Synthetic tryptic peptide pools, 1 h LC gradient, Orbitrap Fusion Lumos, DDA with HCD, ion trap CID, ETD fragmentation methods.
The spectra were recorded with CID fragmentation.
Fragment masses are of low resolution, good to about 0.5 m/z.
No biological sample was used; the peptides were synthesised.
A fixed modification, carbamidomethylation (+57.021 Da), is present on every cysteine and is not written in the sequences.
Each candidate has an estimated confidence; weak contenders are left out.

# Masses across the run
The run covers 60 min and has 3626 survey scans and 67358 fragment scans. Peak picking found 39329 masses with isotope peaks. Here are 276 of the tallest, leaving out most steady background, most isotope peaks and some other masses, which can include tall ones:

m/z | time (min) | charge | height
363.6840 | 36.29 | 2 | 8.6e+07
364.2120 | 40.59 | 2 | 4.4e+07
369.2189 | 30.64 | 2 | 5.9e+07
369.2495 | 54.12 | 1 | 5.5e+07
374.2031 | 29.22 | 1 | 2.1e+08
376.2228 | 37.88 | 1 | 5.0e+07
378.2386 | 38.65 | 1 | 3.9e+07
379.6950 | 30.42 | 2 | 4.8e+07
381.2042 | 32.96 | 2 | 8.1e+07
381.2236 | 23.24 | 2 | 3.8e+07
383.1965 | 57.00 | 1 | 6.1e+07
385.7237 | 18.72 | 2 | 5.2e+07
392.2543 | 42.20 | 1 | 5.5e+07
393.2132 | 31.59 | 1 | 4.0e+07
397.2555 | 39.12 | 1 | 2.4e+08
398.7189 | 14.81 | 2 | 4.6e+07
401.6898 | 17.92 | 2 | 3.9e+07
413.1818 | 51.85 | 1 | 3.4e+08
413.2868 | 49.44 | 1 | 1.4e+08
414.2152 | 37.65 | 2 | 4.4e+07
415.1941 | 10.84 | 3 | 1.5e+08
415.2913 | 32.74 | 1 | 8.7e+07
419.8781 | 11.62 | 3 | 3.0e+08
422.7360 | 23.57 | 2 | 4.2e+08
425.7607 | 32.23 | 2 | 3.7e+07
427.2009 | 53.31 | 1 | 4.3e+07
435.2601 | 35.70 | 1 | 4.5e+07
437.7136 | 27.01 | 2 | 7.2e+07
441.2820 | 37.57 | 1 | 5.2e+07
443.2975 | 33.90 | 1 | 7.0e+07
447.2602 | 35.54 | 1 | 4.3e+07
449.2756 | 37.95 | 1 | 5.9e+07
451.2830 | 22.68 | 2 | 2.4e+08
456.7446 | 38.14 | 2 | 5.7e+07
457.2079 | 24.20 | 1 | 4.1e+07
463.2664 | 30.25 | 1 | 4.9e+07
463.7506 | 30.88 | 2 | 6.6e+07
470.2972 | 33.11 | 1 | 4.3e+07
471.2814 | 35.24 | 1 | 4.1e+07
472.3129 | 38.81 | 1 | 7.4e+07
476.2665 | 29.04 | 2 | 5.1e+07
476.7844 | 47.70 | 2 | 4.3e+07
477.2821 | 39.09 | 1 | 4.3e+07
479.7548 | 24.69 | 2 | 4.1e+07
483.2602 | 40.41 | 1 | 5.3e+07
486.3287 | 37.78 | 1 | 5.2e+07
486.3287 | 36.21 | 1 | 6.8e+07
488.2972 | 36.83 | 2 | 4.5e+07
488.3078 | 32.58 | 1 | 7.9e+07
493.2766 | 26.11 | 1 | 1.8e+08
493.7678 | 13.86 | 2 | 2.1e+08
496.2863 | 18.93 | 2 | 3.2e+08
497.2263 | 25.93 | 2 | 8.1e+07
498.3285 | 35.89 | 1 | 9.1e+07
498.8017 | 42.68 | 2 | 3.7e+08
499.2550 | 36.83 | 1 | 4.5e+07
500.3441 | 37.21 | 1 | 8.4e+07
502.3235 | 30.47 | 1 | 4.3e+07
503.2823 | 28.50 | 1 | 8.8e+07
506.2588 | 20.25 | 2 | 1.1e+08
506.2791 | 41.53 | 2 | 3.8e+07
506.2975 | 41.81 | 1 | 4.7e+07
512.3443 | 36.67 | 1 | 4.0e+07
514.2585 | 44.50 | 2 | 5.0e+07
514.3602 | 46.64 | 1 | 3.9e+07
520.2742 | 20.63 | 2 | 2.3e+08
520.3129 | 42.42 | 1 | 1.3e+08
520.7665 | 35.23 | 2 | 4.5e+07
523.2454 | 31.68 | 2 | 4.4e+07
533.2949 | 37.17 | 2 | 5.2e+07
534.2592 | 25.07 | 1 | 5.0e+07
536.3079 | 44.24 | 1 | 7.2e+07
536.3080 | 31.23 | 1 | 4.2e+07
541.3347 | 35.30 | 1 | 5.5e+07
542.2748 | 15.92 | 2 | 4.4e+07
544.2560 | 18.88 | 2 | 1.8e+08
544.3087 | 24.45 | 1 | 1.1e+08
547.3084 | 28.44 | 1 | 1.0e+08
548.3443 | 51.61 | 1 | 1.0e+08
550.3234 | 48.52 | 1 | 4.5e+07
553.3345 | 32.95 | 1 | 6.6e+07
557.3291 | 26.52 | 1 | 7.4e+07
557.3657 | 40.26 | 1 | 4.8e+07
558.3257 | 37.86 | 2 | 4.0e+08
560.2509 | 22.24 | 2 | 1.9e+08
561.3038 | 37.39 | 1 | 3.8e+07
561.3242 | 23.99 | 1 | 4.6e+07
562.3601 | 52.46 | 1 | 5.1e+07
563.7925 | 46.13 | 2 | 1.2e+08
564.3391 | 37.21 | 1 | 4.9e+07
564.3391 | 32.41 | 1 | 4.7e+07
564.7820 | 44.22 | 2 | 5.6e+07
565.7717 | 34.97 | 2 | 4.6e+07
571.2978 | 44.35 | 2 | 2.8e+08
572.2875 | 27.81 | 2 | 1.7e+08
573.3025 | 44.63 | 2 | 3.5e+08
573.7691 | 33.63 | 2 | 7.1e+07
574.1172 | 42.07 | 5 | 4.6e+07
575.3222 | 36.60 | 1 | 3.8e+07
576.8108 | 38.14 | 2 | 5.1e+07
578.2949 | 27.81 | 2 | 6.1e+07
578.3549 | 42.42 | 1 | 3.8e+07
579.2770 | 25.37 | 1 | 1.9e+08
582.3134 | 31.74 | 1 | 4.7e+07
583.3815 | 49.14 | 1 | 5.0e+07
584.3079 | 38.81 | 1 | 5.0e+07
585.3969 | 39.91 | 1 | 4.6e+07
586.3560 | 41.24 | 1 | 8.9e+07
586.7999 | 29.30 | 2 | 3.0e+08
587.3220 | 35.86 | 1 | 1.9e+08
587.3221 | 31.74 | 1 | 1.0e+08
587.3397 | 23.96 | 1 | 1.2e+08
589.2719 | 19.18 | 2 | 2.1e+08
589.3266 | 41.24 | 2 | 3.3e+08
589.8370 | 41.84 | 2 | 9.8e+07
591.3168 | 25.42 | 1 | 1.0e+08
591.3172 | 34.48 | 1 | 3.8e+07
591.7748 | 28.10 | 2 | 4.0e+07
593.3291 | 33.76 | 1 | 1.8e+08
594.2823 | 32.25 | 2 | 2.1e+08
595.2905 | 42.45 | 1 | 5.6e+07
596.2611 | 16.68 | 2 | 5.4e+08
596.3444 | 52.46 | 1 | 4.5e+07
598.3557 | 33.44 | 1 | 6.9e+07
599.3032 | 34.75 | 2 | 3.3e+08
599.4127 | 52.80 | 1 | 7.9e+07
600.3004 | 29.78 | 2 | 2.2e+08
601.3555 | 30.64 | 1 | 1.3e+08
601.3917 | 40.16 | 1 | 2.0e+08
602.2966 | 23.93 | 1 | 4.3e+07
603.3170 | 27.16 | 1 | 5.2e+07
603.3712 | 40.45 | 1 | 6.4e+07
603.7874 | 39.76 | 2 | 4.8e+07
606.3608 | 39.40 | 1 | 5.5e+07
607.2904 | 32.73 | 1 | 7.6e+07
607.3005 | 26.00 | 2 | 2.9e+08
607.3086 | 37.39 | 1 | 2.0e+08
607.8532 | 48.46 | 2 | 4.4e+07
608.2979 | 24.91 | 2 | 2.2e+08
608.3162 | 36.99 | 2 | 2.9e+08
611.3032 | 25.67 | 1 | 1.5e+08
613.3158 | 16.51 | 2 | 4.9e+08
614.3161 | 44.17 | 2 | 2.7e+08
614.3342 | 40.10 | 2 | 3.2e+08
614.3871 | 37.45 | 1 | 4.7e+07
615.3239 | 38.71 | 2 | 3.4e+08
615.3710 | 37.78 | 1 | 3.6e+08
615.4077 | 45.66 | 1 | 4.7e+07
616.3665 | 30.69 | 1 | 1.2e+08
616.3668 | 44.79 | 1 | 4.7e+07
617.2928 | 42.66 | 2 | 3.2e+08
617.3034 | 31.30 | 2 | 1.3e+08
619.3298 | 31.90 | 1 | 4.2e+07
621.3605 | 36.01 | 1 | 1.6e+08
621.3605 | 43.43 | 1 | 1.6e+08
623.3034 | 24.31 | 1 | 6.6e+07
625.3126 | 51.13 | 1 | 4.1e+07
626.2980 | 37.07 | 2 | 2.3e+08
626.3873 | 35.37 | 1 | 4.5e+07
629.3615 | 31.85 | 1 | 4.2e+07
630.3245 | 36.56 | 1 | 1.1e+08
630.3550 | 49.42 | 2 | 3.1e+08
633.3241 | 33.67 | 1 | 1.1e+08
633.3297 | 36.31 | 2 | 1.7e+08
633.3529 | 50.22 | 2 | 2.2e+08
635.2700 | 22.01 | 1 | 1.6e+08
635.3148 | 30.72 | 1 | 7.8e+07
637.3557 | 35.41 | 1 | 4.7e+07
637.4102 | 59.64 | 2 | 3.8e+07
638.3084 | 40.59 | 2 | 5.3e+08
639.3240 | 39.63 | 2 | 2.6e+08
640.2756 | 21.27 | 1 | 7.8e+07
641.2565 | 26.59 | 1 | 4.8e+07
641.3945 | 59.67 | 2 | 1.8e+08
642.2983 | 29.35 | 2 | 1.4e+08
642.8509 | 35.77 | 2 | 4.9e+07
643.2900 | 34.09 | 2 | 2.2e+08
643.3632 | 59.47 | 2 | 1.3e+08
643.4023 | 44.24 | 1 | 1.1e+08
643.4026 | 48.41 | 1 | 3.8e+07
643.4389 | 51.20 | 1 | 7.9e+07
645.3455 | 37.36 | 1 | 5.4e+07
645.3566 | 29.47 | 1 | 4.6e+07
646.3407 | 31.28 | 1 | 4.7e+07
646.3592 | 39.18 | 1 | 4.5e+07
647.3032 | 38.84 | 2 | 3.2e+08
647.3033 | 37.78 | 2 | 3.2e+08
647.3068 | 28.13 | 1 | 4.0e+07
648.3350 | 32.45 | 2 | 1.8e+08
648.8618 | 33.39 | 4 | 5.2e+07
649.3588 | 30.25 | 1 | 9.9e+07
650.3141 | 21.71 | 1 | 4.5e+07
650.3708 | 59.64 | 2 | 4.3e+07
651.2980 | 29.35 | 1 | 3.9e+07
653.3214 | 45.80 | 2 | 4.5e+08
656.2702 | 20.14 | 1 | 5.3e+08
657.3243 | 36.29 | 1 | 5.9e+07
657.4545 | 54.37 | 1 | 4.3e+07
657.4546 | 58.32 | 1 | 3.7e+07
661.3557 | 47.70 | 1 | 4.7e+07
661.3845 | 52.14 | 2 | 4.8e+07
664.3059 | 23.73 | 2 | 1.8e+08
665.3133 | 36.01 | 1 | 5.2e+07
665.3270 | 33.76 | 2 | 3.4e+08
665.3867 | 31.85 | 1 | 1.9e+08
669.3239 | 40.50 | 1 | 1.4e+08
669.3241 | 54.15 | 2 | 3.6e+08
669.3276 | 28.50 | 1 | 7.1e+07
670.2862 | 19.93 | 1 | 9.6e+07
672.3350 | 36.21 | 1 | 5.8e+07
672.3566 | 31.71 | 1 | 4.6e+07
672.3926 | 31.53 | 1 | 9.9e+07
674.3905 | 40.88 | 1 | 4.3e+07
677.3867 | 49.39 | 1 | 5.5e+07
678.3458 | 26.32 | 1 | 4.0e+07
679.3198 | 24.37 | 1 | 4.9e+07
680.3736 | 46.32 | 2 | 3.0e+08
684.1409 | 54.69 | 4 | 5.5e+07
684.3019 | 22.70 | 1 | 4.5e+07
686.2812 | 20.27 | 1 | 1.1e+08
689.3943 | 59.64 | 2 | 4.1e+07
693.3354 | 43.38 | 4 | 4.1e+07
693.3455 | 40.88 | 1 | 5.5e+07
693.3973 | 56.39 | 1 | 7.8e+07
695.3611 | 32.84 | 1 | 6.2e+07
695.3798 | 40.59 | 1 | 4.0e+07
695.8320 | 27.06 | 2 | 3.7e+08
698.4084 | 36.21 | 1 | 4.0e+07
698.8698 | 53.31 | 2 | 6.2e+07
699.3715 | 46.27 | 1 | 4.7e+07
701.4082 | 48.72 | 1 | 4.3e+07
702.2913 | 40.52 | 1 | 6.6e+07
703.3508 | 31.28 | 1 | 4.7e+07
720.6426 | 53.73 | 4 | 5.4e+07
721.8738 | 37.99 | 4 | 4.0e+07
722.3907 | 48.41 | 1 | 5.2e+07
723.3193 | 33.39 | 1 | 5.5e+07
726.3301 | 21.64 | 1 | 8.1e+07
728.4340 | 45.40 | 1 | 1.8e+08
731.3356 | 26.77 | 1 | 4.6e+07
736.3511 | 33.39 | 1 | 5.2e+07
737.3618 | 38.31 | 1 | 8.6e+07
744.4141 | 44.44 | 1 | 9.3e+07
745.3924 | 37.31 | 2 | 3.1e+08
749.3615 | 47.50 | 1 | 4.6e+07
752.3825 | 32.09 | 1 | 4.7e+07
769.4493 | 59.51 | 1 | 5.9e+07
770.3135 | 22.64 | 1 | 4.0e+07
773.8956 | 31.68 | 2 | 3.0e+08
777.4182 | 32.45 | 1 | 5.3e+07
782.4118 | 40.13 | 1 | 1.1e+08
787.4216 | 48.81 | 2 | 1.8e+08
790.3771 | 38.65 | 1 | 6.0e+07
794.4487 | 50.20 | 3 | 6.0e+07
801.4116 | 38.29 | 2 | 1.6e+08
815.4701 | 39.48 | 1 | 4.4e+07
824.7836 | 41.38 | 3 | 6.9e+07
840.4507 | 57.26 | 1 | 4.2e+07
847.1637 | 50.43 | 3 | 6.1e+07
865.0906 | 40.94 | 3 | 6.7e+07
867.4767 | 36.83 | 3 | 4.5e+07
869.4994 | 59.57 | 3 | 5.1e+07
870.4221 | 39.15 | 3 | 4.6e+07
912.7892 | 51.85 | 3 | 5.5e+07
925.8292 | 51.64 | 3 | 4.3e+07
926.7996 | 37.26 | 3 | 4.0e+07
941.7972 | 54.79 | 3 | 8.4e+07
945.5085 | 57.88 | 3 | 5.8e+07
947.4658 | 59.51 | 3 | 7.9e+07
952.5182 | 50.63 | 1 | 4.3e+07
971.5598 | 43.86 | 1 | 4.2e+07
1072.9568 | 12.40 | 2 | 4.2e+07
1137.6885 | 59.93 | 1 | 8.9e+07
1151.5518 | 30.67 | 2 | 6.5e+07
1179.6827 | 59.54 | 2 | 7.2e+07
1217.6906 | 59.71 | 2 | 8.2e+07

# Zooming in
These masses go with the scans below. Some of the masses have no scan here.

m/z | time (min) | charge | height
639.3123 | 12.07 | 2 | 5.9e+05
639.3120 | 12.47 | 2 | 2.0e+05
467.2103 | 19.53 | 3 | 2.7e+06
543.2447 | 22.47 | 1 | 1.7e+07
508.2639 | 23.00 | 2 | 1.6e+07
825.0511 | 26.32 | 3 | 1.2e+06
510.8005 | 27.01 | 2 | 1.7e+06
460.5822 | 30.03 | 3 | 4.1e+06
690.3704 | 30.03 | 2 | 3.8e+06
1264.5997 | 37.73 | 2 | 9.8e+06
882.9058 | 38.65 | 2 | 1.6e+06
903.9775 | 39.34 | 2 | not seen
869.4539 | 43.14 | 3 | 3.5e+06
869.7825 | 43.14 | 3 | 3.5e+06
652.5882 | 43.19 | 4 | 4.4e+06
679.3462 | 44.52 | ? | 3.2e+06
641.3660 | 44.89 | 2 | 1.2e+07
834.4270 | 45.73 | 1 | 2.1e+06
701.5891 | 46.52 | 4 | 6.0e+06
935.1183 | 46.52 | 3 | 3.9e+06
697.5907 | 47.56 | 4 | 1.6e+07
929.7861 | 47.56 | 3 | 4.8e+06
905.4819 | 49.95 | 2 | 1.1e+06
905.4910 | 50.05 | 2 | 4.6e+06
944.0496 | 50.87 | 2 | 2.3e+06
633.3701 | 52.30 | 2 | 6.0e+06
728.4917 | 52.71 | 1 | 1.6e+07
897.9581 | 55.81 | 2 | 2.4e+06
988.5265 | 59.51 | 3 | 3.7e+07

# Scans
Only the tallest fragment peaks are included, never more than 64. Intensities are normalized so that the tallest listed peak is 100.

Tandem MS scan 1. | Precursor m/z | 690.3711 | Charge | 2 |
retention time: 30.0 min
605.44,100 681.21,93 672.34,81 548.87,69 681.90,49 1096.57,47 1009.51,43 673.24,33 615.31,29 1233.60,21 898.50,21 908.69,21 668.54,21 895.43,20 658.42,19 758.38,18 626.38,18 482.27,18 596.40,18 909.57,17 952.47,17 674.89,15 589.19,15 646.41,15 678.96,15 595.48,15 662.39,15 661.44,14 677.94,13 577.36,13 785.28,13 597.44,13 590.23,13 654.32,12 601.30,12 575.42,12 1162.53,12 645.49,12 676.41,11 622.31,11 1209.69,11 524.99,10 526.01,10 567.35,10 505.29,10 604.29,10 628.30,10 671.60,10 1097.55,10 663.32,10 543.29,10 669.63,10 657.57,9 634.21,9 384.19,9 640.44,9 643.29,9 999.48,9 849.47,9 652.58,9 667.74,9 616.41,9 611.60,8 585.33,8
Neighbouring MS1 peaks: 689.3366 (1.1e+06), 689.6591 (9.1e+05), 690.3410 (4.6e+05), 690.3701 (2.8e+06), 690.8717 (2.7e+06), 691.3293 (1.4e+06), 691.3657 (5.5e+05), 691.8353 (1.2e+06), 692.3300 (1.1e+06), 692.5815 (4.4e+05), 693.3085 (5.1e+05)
ID: GILSGGHYITYAK [99%]
Interpreted peaks: 482.27 is y4, 505.29 is y9^2, 548.87 is y10^2, 577.36 is y5-18, 595.48 is y5, 604.29 is b7-18, 605.44 is y11^2, 622.31 is b7, 681.21 is p-18^2, 758.38 is y6, 895.43 is y7, 898.50 is b9, 952.47 is y8, 999.48 is b10, 1009.51 is y9, 1096.57 is y10, 1097.55 is y10 isotope, 1162.53 is b11, 1209.69 is y11, 1233.60 is b12

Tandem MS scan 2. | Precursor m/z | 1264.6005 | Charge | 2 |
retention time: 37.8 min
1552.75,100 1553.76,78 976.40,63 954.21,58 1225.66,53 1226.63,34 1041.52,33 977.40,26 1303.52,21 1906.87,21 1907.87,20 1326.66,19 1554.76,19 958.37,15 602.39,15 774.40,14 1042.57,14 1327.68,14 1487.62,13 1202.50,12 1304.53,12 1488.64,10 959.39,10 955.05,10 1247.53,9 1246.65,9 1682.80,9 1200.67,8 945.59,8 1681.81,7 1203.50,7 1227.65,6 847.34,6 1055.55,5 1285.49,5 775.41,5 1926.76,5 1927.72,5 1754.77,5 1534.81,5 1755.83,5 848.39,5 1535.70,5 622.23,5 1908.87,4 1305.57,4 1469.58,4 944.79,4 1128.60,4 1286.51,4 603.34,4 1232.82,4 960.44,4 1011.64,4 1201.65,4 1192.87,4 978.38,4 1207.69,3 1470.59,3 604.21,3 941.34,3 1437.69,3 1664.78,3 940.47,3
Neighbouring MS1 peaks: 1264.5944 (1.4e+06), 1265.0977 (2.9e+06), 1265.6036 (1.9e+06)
ID: GSFQSDPQEPETPSPGIGDSGLLGR [99%]
Interpreted peaks: 602.39 is y6, 603.34 is y6 isotope, 622.23 is b6, 774.40 is y8, 775.41 is y8 isotope, 847.34 is b8, 954.21 is y19^2, 958.37 is b9-18, 976.40 is b9, 977.40 is b9 isotope, 1011.64 is y20^2, 1041.52 is y11, 1042.57 is y11 isotope, 1128.60 is y12, 1202.50 is b11, 1203.50 is b11 isotope, 1207.69 is y13-18, 1225.66 is y13, 1226.63 is y13 isotope, 1285.49 is b12-18, 1303.52 is b12, 1304.53 is b12 isotope, 1326.66 is y14, 1327.68 is y14 isotope, 1437.69 is y15-18, 1469.58 is b14-18, 1487.62 is b14, 1488.64 is b14 isotope, 1534.81 is y16-18, 1552.75 is y16, 1553.76 is y16 isotope, 1664.78 is y17-17, 1681.81 is y17, 1682.80 is y17 isotope, 1754.77 is b17, 1755.83 is b17 isotope, 1906.87 is y19, 1907.87 is y19 isotope, 1926.76 is b19, 1927.72 is b19 isotope

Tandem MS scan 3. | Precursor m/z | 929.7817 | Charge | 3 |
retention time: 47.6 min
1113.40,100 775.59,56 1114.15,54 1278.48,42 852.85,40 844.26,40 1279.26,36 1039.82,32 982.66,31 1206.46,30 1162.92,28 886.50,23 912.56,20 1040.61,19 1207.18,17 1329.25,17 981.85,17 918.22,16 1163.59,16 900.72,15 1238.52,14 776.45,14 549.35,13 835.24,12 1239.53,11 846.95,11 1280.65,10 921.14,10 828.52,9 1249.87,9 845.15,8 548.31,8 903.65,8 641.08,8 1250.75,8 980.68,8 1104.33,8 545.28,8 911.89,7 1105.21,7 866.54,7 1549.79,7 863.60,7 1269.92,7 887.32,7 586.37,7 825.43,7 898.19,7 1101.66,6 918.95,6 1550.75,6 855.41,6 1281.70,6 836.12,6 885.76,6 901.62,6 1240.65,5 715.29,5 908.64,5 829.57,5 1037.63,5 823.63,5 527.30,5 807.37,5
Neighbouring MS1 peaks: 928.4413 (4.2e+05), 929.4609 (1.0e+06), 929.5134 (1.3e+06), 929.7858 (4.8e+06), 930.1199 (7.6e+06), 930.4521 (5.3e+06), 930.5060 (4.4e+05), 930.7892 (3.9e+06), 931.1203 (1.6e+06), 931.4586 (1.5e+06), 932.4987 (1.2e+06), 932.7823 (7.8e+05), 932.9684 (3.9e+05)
ID: MTGSSVFDYIHPGDHSEVLEQLGLR [99%]
Interpreted peaks: 545.28 is b6-18, 586.37 is y5, 641.08 is y11^2, 715.29 is y6, 775.59 is y14^2 or y20^3, 807.37 is b8-18, 825.43 is b8, 828.52 is y7, 829.57 is y7 isotope, 844.26 is y15^2, 852.85 is y23^3, 866.54 is b16^2, 886.50 is y24^3, 900.72 is y16^2, 980.68 is b18^2, 981.85 is y17^2, 1039.82 is y18^2, 1113.40 is y19^2, 1162.92 is y20^2, 1206.46 is y21^2, 1238.52 is b11, 1239.53 is b11 isotope, 1249.87 is y22^2, 1278.48 is y23^2, 1280.65 is y11, 1281.70 is y11 isotope, 1549.79 is y14, 1550.75 is y14 isotope

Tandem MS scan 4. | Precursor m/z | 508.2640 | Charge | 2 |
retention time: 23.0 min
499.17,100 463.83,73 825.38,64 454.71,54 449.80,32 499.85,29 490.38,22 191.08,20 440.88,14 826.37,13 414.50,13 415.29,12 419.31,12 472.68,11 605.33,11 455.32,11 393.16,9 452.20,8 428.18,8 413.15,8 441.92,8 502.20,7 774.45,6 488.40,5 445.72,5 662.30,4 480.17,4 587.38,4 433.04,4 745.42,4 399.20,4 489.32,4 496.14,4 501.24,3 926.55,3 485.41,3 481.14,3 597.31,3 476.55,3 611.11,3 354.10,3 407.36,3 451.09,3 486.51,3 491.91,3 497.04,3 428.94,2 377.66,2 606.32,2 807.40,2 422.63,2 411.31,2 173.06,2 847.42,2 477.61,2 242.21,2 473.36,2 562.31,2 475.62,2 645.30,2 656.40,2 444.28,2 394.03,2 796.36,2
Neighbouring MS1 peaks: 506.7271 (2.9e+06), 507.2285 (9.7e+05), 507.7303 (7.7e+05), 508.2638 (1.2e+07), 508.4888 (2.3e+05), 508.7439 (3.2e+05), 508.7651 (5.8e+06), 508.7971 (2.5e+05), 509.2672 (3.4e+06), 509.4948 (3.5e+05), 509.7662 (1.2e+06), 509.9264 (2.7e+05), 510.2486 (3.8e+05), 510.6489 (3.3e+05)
ID: APLHSVGYTA [99%]
Interpreted peaks: 173.06 is y2-18, 191.08 is y2, 354.10 is y3, 393.16 is y4-18, 394.03 is y4-18 isotope, 411.31 is y4, 419.31 is b4, 463.83 is b9^2 or y9-18^2, 472.68 is y9^2, 499.17 is p-18^2, 587.38 is b6-18, 597.31 is y6, 605.33 is b6, 606.32 is b6 isotope, 662.30 is b7, 807.40 is b8-18, 825.38 is b8, 826.37 is b8 isotope, 847.42 is y8

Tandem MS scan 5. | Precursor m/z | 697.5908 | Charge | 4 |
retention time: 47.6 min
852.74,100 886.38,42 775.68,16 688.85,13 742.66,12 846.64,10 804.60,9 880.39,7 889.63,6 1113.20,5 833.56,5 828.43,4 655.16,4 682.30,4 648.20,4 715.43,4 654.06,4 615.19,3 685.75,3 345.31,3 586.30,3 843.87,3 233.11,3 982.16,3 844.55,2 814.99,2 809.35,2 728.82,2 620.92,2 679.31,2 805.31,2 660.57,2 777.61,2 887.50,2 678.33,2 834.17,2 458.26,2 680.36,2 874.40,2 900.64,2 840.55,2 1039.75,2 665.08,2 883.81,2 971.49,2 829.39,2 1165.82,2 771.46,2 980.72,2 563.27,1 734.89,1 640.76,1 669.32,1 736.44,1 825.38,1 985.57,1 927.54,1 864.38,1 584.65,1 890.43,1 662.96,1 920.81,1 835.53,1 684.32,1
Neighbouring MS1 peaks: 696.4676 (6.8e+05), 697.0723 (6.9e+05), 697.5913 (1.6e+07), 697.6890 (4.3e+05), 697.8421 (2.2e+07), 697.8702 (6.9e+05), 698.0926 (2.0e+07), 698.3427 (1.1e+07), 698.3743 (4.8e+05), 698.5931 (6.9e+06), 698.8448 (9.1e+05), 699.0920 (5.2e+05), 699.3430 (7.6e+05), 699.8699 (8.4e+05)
The same neutral mass as scan 3, at another charge and at about the same time. The peaks in common include scan 3's y5, y6, y7, y15^2, y17^2, y19^2, y23^3 and y24^3.
ID: MTGSSVFDYIHPGDHSEVLEQLGLR [99%]
Interpreted peaks: 233.11 is b2, 345.31 is y3, 586.30 is y5, 655.16 is y17^3, 682.30 is a7, 715.43 is y6, 742.66 is y19^3, 775.68 is y14^2 or y20^3, 804.60 is y21^3, 828.43 is y7, 829.39 is y7 isotope, 843.87 is y15^2, 846.64 is y23-18^3, 852.74 is y23^3, 886.38 is y24^3, 982.16 is y17^2, 1113.20 is y19^2

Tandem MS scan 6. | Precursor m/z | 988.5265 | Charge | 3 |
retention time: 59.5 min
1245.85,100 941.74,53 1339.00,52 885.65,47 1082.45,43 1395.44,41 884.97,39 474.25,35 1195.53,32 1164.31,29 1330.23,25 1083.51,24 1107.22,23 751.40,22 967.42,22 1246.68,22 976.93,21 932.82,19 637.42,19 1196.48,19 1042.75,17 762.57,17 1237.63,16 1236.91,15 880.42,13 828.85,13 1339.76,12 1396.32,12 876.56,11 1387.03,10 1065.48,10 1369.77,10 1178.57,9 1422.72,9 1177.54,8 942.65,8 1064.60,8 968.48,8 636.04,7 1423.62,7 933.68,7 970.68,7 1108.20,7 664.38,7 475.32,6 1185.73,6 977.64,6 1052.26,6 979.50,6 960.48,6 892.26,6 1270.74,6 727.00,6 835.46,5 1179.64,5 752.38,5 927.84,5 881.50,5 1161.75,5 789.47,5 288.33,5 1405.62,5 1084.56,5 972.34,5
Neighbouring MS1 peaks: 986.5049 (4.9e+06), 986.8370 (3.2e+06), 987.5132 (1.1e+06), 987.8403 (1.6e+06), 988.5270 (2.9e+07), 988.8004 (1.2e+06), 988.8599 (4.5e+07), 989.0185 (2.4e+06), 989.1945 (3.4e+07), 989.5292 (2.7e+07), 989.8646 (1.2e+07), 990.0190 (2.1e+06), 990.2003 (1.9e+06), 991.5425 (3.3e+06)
ID: VLNHLSPDLPLAVTANLIDSENYWLR [99%]
Interpreted peaks: 474.25 is y3, 475.32 is y3 isotope, 636.04 is b12^2, 637.42 is y4, 664.38 is b6, 727.00 is b14-18^2, 751.40 is y5, 752.38 is y5 isotope, 762.57 is b15-18^2, 828.85 is b16^2, 880.42 is y6, 881.50 is y6 isotope, 884.97 is b17^2, 941.74 is b18^2, 967.42 is y7, 968.48 is y7 isotope, 1042.75 is b20^2, 1065.48 is y8-17, 1082.45 is y8, 1083.51 is y8 isotope, 1107.22 is b21^2, 1164.31 is b22^2, 1177.54 is y9-18, 1178.57 is y9-17, 1179.64 is y9-17 isotope, 1195.53 is y9, 1196.48 is y9 isotope, 1245.85 is b23^2, 1270.74 is b12, 1339.00 is b24^2, 1369.77 is b13, 1395.44 is b25^2, 1405.62 is y11-17, 1422.72 is y11, 1423.62 is y11 isotope

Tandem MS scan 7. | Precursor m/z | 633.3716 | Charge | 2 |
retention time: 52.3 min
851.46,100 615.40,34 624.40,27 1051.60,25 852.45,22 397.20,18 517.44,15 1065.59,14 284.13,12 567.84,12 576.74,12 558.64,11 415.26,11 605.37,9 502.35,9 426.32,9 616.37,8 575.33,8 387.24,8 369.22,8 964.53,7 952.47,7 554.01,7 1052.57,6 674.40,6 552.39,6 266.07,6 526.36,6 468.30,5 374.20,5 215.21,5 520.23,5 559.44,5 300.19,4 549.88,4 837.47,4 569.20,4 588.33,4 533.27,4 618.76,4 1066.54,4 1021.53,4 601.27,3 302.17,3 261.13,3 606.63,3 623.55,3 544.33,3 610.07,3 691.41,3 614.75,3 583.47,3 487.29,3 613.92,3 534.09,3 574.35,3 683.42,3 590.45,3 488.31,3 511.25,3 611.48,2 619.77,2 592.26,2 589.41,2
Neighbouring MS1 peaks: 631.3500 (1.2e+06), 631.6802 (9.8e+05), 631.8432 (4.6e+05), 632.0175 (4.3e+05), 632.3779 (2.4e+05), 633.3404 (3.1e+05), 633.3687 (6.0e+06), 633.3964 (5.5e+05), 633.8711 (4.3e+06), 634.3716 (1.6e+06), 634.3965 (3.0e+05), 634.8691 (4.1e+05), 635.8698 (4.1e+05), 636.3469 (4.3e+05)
ID: ITSLPAMHLGLL [90%]
Interpreted peaks: 215.21 is b2, 284.13 is b3-18, 387.24 is a4, 397.20 is b4-18, 415.26 is b4 or y4, 426.32 is y8^2 or b8^2, 517.44 is y10-18^2, 526.36 is y10^2, 552.39 is y5, 567.84 is b11^2 or y11-18^2, 576.74 is y11^2, 583.47 is b6, 624.40 is p-18^2, 683.42 is y6, 851.46 is y8, 852.45 is y8 isotope, 1021.53 is b10, 1051.60 is y10, 1052.57 is y10 isotope

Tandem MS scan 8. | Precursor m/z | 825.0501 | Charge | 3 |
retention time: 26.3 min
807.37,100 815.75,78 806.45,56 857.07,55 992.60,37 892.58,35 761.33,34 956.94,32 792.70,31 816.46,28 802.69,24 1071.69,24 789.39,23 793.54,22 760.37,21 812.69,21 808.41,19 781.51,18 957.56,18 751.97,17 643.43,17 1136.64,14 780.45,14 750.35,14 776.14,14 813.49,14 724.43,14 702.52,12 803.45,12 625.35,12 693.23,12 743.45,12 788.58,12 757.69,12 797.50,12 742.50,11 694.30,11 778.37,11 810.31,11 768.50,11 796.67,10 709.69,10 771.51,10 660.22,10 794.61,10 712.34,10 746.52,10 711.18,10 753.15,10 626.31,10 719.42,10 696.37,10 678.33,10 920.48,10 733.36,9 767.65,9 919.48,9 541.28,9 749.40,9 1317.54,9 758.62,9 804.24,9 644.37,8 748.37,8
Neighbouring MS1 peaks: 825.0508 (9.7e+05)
ID: MAEGTAEAPLENGGGGDSGAGALERGV [90%]
Interpreted peaks: 693.23 is b15^2, 751.97 is y17^2, 761.33 is b8, 857.07 is y19^2, 892.58 is y20^2, 956.94 is y21^2, 992.60 is y22^2, 1071.69 is y24^2

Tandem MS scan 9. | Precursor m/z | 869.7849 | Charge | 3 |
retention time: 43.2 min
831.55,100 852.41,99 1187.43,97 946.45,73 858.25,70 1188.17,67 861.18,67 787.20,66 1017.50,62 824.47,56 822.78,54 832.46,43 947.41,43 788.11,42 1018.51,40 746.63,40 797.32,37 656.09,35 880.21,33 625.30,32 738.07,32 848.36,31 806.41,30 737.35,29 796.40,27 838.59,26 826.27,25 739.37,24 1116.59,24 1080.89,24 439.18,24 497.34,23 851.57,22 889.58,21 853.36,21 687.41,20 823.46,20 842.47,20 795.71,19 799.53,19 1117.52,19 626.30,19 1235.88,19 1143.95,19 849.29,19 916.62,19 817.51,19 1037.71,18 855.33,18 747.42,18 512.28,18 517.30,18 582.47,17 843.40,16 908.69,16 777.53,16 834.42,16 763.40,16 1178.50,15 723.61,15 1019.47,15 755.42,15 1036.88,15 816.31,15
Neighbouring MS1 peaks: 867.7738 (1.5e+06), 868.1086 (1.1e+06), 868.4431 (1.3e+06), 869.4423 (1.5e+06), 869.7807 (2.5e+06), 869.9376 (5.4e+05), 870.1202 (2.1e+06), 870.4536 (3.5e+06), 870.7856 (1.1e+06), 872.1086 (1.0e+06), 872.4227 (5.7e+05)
ID: HPSTLQLPHLGFYVAN(deam)GSGLSPSAR [60%]; else anything else [40%]
Interpreted peaks: 517.30 is y5, 687.41 is y7, 746.63 is b13^2, 777.53 is b7, 796.40 is b14^2, 824.47 is y24^3, 831.55 is y9 or b15^2, 908.69 is b17-18^2, 946.45 is y10, 947.41 is y10 isotope, 1017.50 is y11, 1018.51 is y11 isotope, 1116.59 is y12, 1117.52 is y12 isotope, 1143.95 is y22^2, 1187.43 is y23^2, 1235.88 is y24^2

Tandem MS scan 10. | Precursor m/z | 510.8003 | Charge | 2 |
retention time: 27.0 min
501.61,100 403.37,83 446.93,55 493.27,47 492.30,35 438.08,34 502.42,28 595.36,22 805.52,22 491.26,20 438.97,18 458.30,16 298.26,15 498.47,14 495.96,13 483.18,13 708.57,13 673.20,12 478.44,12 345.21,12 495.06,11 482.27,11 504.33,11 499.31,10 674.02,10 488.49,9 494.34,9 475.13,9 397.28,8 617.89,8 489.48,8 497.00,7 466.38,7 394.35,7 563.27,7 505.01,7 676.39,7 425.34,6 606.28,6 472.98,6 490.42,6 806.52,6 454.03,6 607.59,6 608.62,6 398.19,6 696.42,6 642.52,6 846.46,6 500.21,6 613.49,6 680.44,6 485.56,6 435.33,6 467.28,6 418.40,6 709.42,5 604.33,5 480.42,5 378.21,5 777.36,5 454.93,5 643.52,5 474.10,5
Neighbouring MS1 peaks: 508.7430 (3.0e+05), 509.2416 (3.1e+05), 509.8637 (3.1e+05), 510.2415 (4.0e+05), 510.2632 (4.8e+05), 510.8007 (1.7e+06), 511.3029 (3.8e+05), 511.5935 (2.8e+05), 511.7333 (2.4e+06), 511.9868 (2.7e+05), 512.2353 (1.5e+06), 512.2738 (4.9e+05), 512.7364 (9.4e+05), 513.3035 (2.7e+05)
ID: GASPLHLAVR [99%]
Interpreted peaks: 298.26 is y5^2, 345.21 is y3, 403.37 is y7^2, 446.93 is y8^2, 458.30 is y4, 482.27 is y9^2, 501.61 is p-18^2, 563.27 is b6, 595.36 is y5, 676.39 is b7, 708.57 is y6, 709.42 is y6 isotope, 805.52 is y7, 806.52 is y7 isotope, 846.46 is b9

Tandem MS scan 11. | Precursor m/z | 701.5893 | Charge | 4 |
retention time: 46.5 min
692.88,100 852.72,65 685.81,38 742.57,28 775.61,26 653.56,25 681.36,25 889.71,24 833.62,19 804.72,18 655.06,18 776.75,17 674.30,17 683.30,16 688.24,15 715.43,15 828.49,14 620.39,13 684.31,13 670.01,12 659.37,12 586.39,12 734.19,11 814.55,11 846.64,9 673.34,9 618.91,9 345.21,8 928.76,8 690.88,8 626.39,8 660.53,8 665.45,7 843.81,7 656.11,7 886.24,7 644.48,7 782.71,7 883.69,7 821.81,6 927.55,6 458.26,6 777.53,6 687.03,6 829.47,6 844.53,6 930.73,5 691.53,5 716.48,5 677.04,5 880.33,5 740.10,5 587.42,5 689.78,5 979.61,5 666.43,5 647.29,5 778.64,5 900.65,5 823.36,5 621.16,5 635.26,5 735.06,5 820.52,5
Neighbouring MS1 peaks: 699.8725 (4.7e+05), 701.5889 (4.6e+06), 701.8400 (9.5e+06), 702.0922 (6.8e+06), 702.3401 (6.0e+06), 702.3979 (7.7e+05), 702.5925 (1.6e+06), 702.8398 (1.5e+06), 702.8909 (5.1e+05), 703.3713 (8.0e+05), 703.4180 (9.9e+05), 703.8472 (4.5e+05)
Against scan 5, this peptide measures about 15.99 Da heavier. The peaks in common include scan 5's y3, y5, y6, y7, y19^3, y21^3 and y23^3.
ID: M(ox)TGSSVFDYIHPGDHSEVLEQLGLR [99%]
Interpreted peaks: 345.21 is y3, 458.26 is y4, 586.39 is y5, 587.42 is y5 isotope, 715.43 is y6, 716.48 is y6 isotope, 742.57 is y19^3, 775.61 is y14^2 or y20^3, 804.72 is y21^3, 823.36 is b8-18, 828.49 is y7, 829.47 is y7 isotope, 833.62 is y22^3 or b23-18^3, 852.72 is y23^3, 900.65 is y16^2, 927.55 is y8

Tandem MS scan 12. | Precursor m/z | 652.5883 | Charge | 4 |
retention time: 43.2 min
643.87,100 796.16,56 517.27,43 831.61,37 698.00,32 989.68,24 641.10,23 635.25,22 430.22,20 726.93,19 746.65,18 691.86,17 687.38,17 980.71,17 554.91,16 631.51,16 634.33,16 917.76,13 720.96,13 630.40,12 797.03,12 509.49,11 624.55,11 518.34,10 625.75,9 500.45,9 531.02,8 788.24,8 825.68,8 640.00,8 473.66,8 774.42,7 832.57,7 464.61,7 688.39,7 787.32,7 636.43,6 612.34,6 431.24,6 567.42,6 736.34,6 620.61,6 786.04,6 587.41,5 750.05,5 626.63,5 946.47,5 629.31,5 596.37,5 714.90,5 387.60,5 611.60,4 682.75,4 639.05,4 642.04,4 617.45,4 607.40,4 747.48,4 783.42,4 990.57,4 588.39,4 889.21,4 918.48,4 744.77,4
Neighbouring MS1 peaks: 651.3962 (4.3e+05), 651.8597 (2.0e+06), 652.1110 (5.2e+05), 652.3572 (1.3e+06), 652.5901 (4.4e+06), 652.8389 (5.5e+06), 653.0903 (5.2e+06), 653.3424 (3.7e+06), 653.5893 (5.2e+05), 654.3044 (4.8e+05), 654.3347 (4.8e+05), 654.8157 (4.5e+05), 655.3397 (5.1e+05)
ID: HPSTLQLPHLGFYVAN(deam)GSGLSPSAR [80%]; else anything else [20%]
Interpreted peaks: 430.22 is y4, 431.24 is y4 isotope, 509.49 is y11^2, 517.27 is y5, 518.34 is y5 isotope, 531.02 is b14^3, 554.91 is b15^3, 612.34 is y6-18, 630.40 is y6, 631.51 is y13-18^2, 687.38 is y7, 688.39 is y7 isotope, 698.00 is b20^3, 726.93 is b21^3, 746.65 is b13^2, 774.42 is y8, 788.24 is b23^3, 796.16 is b14^2, 831.61 is b15^2, 917.76 is b17^2, 946.47 is y10, 980.71 is b19-18^2, 989.68 is b19^2

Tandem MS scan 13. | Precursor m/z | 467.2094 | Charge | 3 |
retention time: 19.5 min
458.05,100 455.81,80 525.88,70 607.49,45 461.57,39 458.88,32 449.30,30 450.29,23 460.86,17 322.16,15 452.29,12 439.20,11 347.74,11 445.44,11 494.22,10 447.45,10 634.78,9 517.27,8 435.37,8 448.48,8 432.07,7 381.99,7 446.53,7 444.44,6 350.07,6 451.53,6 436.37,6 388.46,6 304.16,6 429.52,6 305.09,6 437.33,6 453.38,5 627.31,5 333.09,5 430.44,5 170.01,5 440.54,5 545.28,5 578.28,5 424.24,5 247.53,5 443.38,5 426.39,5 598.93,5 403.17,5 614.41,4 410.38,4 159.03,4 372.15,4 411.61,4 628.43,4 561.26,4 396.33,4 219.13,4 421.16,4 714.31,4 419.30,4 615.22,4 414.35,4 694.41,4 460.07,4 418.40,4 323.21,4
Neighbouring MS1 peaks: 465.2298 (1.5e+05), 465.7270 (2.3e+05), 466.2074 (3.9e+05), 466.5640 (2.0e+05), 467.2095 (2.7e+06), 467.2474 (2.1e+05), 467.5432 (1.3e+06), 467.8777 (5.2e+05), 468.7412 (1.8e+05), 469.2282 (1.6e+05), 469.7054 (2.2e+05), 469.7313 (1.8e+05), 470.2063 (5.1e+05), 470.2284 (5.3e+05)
ID: WYNNQSLGHGSH [99%]
Interpreted peaks: 322.16 is a2, 347.74 is y7^2, 350.07 is b2, 461.57 is p-18^3, 494.22 is y5, 525.88 is y10^2, 578.28 is b4, 607.49 is y11^2 or y6, 694.41 is y7

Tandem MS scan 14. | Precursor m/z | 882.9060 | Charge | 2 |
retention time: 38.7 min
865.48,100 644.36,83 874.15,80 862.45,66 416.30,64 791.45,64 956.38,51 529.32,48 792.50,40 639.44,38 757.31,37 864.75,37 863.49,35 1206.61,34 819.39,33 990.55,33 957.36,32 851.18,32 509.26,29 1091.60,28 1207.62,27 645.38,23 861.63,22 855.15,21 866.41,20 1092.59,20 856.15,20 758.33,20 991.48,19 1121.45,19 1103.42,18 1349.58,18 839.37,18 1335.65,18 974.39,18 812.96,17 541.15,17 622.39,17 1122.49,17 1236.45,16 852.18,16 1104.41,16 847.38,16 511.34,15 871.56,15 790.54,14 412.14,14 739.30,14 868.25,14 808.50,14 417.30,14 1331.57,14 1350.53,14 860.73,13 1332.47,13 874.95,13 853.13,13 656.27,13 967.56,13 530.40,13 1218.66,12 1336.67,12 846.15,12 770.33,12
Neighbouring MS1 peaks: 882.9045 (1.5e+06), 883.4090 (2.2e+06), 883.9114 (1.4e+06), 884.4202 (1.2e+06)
ID: EGGGEEDTQAFDIGALR [99%]
Interpreted peaks: 412.14 is b5-18, 416.30 is y4, 417.30 is y4 isotope, 511.34 is y5-18, 529.32 is y5, 530.40 is y5 isotope, 541.15 is b6-18, 644.36 is y6, 645.38 is y6 isotope, 656.27 is b7-18, 757.31 is b8-18, 758.33 is b8-18 isotope, 791.45 is y7, 792.50 is y7 isotope, 862.45 is y8, 863.49 is y8 isotope, 874.15 is p-18^2, 956.38 is b10-18, 957.36 is b10-18 isotope, 974.39 is b10, 990.55 is y9, 991.48 is y9 isotope, 1091.60 is y10, 1092.59 is y10 isotope, 1103.42 is b11-18, 1121.45 is b11, 1122.49 is b11 isotope, 1206.61 is y11, 1207.62 is y11 isotope, 1236.45 is b12, 1331.57 is b13-18, 1332.47 is b13-18 isotope, 1335.65 is y12, 1336.67 is y12 isotope, 1349.58 is b13, 1350.53 is b13 isotope

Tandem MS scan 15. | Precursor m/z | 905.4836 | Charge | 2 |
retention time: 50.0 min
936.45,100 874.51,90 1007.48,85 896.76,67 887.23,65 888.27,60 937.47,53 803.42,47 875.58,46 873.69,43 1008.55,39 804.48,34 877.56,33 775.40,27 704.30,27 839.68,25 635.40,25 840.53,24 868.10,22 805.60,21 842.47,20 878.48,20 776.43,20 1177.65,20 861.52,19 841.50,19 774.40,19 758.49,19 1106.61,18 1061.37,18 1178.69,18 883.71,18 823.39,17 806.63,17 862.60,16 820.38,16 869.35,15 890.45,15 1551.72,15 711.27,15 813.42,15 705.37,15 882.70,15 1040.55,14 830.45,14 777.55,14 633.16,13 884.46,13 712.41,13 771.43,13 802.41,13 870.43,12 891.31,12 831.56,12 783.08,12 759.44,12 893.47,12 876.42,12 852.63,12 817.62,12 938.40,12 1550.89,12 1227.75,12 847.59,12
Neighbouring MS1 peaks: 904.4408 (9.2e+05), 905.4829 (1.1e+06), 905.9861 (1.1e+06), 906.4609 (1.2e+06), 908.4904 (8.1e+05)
ID: VFCLLAVAPGAHSQVQL [90%]
Interpreted peaks: 704.30 is b6, 705.37 is b6 isotope, 711.27 is y6, 775.40 is a7, 803.42 is b7, 874.51 is b8, 875.58 is b8 isotope, 896.76 is p-18^2, 936.45 is y9, 937.47 is y9 isotope, 1007.48 is y10, 1008.55 is y10 isotope, 1106.61 is y11, 1177.65 is y12, 1178.69 is y12 isotope, 1550.89 is b15

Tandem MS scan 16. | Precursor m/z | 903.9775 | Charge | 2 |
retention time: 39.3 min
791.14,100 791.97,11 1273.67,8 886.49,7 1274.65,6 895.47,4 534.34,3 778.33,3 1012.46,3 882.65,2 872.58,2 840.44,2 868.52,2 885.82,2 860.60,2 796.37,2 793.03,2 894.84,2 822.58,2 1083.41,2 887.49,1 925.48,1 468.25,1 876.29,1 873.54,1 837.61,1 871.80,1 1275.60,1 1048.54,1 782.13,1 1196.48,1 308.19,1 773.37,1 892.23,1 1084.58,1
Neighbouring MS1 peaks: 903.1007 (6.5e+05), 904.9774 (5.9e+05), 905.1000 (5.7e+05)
ID: PEPPLPQGPYTEGVLGR [80%]; else anything else [20%]
Interpreted peaks: 534.34 is b5, 791.14 is y15^2, 1273.67 is y12, 1274.65 is y12 isotope

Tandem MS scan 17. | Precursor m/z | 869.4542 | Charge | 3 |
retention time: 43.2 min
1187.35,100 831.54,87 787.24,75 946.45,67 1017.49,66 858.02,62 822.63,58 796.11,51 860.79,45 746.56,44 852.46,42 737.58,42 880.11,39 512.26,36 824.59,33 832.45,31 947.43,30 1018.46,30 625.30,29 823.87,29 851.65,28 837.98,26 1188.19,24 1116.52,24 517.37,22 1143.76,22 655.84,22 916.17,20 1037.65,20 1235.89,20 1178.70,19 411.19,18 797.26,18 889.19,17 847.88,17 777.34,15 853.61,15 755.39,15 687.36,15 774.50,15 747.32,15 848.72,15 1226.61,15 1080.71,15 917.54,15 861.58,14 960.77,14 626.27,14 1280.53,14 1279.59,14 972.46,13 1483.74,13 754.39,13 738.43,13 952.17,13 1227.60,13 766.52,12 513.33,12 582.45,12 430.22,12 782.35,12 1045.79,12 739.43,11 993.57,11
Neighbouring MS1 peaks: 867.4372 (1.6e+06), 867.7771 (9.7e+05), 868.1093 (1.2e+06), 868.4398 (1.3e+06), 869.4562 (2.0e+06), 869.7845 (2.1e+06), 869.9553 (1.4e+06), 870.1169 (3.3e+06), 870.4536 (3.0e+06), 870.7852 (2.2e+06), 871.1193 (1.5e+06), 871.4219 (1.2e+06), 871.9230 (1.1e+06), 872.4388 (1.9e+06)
ID: HPSTLQLPHLGFYVANGSGLSPSAR [90%]
Interpreted peaks: 430.22 is y4, 517.37 is y5, 655.84 is b12-18^2, 687.36 is y7, 737.58 is b13-18^2, 746.56 is b13^2, 774.50 is y8, 777.34 is b7, 796.11 is b14^2, 822.63 is b15-18^2, 831.54 is y9 or b15^2, 960.77 is b18^2, 972.46 is y19^2, 993.57 is b9-18, 1045.79 is b20^2

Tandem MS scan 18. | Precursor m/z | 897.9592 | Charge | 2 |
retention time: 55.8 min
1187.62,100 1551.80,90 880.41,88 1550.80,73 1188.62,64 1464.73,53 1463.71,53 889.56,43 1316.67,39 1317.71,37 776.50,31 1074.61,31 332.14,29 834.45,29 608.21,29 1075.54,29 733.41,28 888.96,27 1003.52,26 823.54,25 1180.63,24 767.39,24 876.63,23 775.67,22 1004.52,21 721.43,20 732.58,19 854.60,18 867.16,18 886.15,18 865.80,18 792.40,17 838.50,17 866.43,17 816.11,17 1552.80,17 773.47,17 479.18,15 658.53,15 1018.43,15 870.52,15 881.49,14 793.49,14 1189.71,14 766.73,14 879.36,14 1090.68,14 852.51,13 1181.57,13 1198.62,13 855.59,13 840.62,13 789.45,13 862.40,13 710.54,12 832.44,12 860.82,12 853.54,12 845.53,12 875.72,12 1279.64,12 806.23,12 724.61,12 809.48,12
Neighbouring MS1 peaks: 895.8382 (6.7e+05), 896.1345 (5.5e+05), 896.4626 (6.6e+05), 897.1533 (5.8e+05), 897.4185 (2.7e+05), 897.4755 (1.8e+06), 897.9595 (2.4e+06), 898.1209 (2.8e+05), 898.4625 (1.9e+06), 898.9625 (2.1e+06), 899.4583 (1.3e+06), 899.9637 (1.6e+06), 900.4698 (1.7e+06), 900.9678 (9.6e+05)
ID: MGLLAFRDVALEFSPE [99%]
Interpreted peaks: 332.14 is y3, 479.18 is y4, 608.21 is y5, 721.43 is y6, 789.45 is b7, 792.40 is y7, 832.44 is y15^2, 888.96 is p-18^2, 1003.52 is b9, 1074.61 is b10, 1187.62 is b11, 1188.62 is b11 isotope, 1316.67 is b12, 1317.71 is b12 isotope, 1463.71 is b13, 1464.73 is b13 isotope, 1550.80 is b14

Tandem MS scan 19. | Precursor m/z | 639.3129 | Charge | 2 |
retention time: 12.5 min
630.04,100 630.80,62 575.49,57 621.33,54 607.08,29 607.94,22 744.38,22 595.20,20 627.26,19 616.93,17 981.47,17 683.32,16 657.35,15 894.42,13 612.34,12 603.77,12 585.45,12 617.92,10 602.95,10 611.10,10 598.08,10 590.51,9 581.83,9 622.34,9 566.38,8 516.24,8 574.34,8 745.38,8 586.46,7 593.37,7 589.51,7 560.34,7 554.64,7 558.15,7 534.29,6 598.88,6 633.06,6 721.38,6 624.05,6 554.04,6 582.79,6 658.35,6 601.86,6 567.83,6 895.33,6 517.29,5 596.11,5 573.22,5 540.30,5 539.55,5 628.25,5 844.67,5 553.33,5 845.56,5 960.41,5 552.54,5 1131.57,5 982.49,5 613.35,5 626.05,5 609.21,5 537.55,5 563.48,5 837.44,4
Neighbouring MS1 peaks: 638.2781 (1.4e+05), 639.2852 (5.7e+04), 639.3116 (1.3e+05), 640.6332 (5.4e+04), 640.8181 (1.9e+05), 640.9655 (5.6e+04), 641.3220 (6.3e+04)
ID: GAPASGNM(ox)STLQK [99%]
Interpreted peaks: 575.49 is y11^2, 611.10 is y12^2, 630.04 is p-18^2, 837.44 is y7, 894.42 is y8, 895.33 is y8 isotope, 981.47 is y9, 982.49 is y9 isotope

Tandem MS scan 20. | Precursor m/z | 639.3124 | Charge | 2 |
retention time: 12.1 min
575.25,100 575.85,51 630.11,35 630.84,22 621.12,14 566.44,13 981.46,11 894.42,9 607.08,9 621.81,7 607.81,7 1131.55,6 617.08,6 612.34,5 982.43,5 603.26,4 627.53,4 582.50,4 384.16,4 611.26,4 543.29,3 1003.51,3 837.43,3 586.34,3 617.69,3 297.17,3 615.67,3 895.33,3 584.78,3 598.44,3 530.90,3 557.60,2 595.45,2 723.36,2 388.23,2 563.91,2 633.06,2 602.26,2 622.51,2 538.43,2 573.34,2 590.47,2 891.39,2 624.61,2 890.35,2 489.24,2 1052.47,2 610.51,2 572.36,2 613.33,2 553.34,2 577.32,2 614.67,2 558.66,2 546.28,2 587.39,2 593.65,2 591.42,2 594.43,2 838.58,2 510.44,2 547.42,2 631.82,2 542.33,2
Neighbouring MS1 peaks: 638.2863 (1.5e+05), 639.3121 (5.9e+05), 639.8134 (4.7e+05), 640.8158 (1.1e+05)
Same precursor as scan 19 and at about the same time. Recurring here: scan 19's y7, y8, y9 and y11^2.
ID: GAPASGNM(ox)STLQK [99%]
Interpreted peaks: 297.17 is b4, 384.16 is b5, 388.23 is y3, 566.44 is y11-18^2, 575.25 is y11^2, 630.11 is p-18^2, 723.36 is y6, 837.43 is y7, 838.58 is y7 isotope, 890.35 is b10, 894.42 is y8, 895.33 is y8 isotope, 981.46 is y9, 982.43 is y9 isotope, 1003.51 is b11

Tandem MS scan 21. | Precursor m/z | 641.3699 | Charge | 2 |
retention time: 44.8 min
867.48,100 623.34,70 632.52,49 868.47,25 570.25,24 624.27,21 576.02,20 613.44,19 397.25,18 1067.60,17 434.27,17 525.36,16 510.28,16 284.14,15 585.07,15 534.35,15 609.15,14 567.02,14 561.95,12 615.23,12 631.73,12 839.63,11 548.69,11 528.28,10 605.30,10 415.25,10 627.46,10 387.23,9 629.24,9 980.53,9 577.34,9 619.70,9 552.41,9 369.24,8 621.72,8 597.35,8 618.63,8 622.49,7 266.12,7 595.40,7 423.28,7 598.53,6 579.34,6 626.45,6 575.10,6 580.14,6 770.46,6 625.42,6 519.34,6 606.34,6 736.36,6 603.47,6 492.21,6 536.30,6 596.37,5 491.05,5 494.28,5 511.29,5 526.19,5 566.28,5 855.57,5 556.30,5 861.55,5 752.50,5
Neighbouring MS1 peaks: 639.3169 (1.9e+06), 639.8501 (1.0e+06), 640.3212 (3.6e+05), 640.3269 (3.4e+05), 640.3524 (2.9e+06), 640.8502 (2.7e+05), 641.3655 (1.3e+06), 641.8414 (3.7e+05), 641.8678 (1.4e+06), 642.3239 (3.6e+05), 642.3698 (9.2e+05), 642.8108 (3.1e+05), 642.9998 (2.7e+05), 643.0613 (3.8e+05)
Relative to scan 7, the neutral mass is about 16.00 Da heavier. Recurring here: that scan's y5. Shifted by that mass, divided by the ion's charge: scan 7's y8 to 867.48, y10 to 1067.60, y11^2 to 585.07.
ID: ITSLPAM(ox)HLGLL [90%]
Interpreted peaks: 284.14 is b3-18 or y3-18, 387.23 is a4, 397.25 is b4-18 or y4-18, 415.25 is y4 or b4, 434.27 is y8^2 or b8^2, 494.28 is b5-18, 534.35 is y5-18 or y10^2, 552.41 is y5, 576.02 is b11^2 or y11-18^2, 585.07 is y11^2, 632.52 is p-18^2, 752.50 is y7-18, 770.46 is y7, 867.48 is y8, 868.47 is y8 isotope, 980.53 is y9 or b9, 1067.60 is y10

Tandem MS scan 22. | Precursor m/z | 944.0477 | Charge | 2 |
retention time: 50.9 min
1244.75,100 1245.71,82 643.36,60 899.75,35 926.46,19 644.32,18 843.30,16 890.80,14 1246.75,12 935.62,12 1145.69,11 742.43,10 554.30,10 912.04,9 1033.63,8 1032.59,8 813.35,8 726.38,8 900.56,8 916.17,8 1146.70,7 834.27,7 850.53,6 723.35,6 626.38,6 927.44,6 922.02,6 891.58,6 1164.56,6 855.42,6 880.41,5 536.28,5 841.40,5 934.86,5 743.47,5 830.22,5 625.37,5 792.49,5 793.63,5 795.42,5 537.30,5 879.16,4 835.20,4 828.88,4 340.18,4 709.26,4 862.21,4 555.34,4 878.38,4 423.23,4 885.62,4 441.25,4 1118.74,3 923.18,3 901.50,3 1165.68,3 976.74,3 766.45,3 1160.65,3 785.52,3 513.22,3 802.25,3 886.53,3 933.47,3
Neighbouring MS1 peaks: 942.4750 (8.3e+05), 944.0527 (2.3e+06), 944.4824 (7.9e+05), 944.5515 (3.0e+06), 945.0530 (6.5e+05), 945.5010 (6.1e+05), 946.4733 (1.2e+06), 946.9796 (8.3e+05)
ID: MPGARPLPLVLVPQNTLA [99%]
Interpreted peaks: 513.22 is b5, 625.37 is y6-18, 626.38 is y6-17, 643.36 is y6, 644.32 is y6 isotope, 723.35 is b7, 742.43 is y7, 743.47 is y7 isotope, 843.30 is b16^2, 855.42 is y8, 899.75 is b17^2, 933.47 is b9, 1032.59 is b10, 1145.69 is b11, 1244.75 is b12, 1245.71 is b12 isotope

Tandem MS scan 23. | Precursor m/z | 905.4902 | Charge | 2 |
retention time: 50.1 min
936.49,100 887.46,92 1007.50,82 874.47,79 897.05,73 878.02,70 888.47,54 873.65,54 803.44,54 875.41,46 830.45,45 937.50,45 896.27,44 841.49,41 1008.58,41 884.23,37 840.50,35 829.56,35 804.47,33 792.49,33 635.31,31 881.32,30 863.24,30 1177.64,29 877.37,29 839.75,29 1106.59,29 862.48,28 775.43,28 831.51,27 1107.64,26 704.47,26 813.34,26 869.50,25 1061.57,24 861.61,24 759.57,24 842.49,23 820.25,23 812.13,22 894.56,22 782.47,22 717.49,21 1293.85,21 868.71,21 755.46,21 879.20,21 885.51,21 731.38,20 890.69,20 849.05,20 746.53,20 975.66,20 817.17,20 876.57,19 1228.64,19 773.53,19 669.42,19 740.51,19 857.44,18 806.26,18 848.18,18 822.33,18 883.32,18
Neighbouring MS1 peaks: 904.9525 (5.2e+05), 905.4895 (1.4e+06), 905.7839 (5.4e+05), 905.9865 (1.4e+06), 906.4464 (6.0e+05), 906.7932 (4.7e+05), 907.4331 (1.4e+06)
Same precursor as scan 15 and at about the same time. Shared peaks include scan 15's b6, b7, b8, y9, y10, y11 and y12.
ID: VFCLLAVAPGAHSQVQL [90%]
Interpreted peaks: 704.47 is b6, 775.43 is a7, 782.47 is y7 or y15^2, 803.44 is b7, 804.47 is b7 isotope, 874.47 is b8, 875.41 is b8 isotope, 896.27 is p-18^2, 936.49 is y9, 937.50 is y9 isotope, 1007.50 is y10, 1008.58 is y10 isotope, 1106.59 is y11, 1177.64 is y12

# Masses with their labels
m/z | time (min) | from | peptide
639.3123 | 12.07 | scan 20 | GAPASGNM(ox)STLQK
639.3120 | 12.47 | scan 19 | GAPASGNM(ox)STLQK
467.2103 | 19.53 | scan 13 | WYNNQSLGHGSH
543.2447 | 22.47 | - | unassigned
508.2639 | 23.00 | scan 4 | APLHSVGYTA
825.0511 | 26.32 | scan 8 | MAEGTAEAPLENGGGGDSGAGALERGV
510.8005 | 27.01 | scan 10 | GASPLHLAVR
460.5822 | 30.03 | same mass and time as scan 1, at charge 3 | GILSGGHYITYAK
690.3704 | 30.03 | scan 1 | GILSGGHYITYAK
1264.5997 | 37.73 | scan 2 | GSFQSDPQEPETPSPGIGDSGLLGR
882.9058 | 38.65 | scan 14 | EGGGEEDTQAFDIGALR
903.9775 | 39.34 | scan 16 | PEPPLPQGPYTEGVLGR (uncertain)
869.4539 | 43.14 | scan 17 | HPSTLQLPHLGFYVANGSGLSPSAR
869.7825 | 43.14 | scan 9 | HPSTLQLPHLGFYVAN(deam)GSGLSPSAR (uncertain)
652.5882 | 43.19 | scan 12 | HPSTLQLPHLGFYVAN(deam)GSGLSPSAR (uncertain)
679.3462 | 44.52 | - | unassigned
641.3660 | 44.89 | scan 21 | ITSLPAM(ox)HLGLL
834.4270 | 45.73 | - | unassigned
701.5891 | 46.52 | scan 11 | M(ox)TGSSVFDYIHPGDHSEVLEQLGLR
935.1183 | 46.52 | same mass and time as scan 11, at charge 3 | M(ox)TGSSVFDYIHPGDHSEVLEQLGLR
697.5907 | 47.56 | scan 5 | MTGSSVFDYIHPGDHSEVLEQLGLR
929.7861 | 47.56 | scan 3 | MTGSSVFDYIHPGDHSEVLEQLGLR
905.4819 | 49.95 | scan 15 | VFCLLAVAPGAHSQVQL
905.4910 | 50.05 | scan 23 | VFCLLAVAPGAHSQVQL
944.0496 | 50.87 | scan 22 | MPGARPLPLVLVPQNTLA
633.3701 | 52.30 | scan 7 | ITSLPAMHLGLL
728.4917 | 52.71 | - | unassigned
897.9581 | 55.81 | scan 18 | MGLLAFRDVALEFSPE
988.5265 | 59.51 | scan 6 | VLNHLSPDLPLAVTANLIDSENYWLR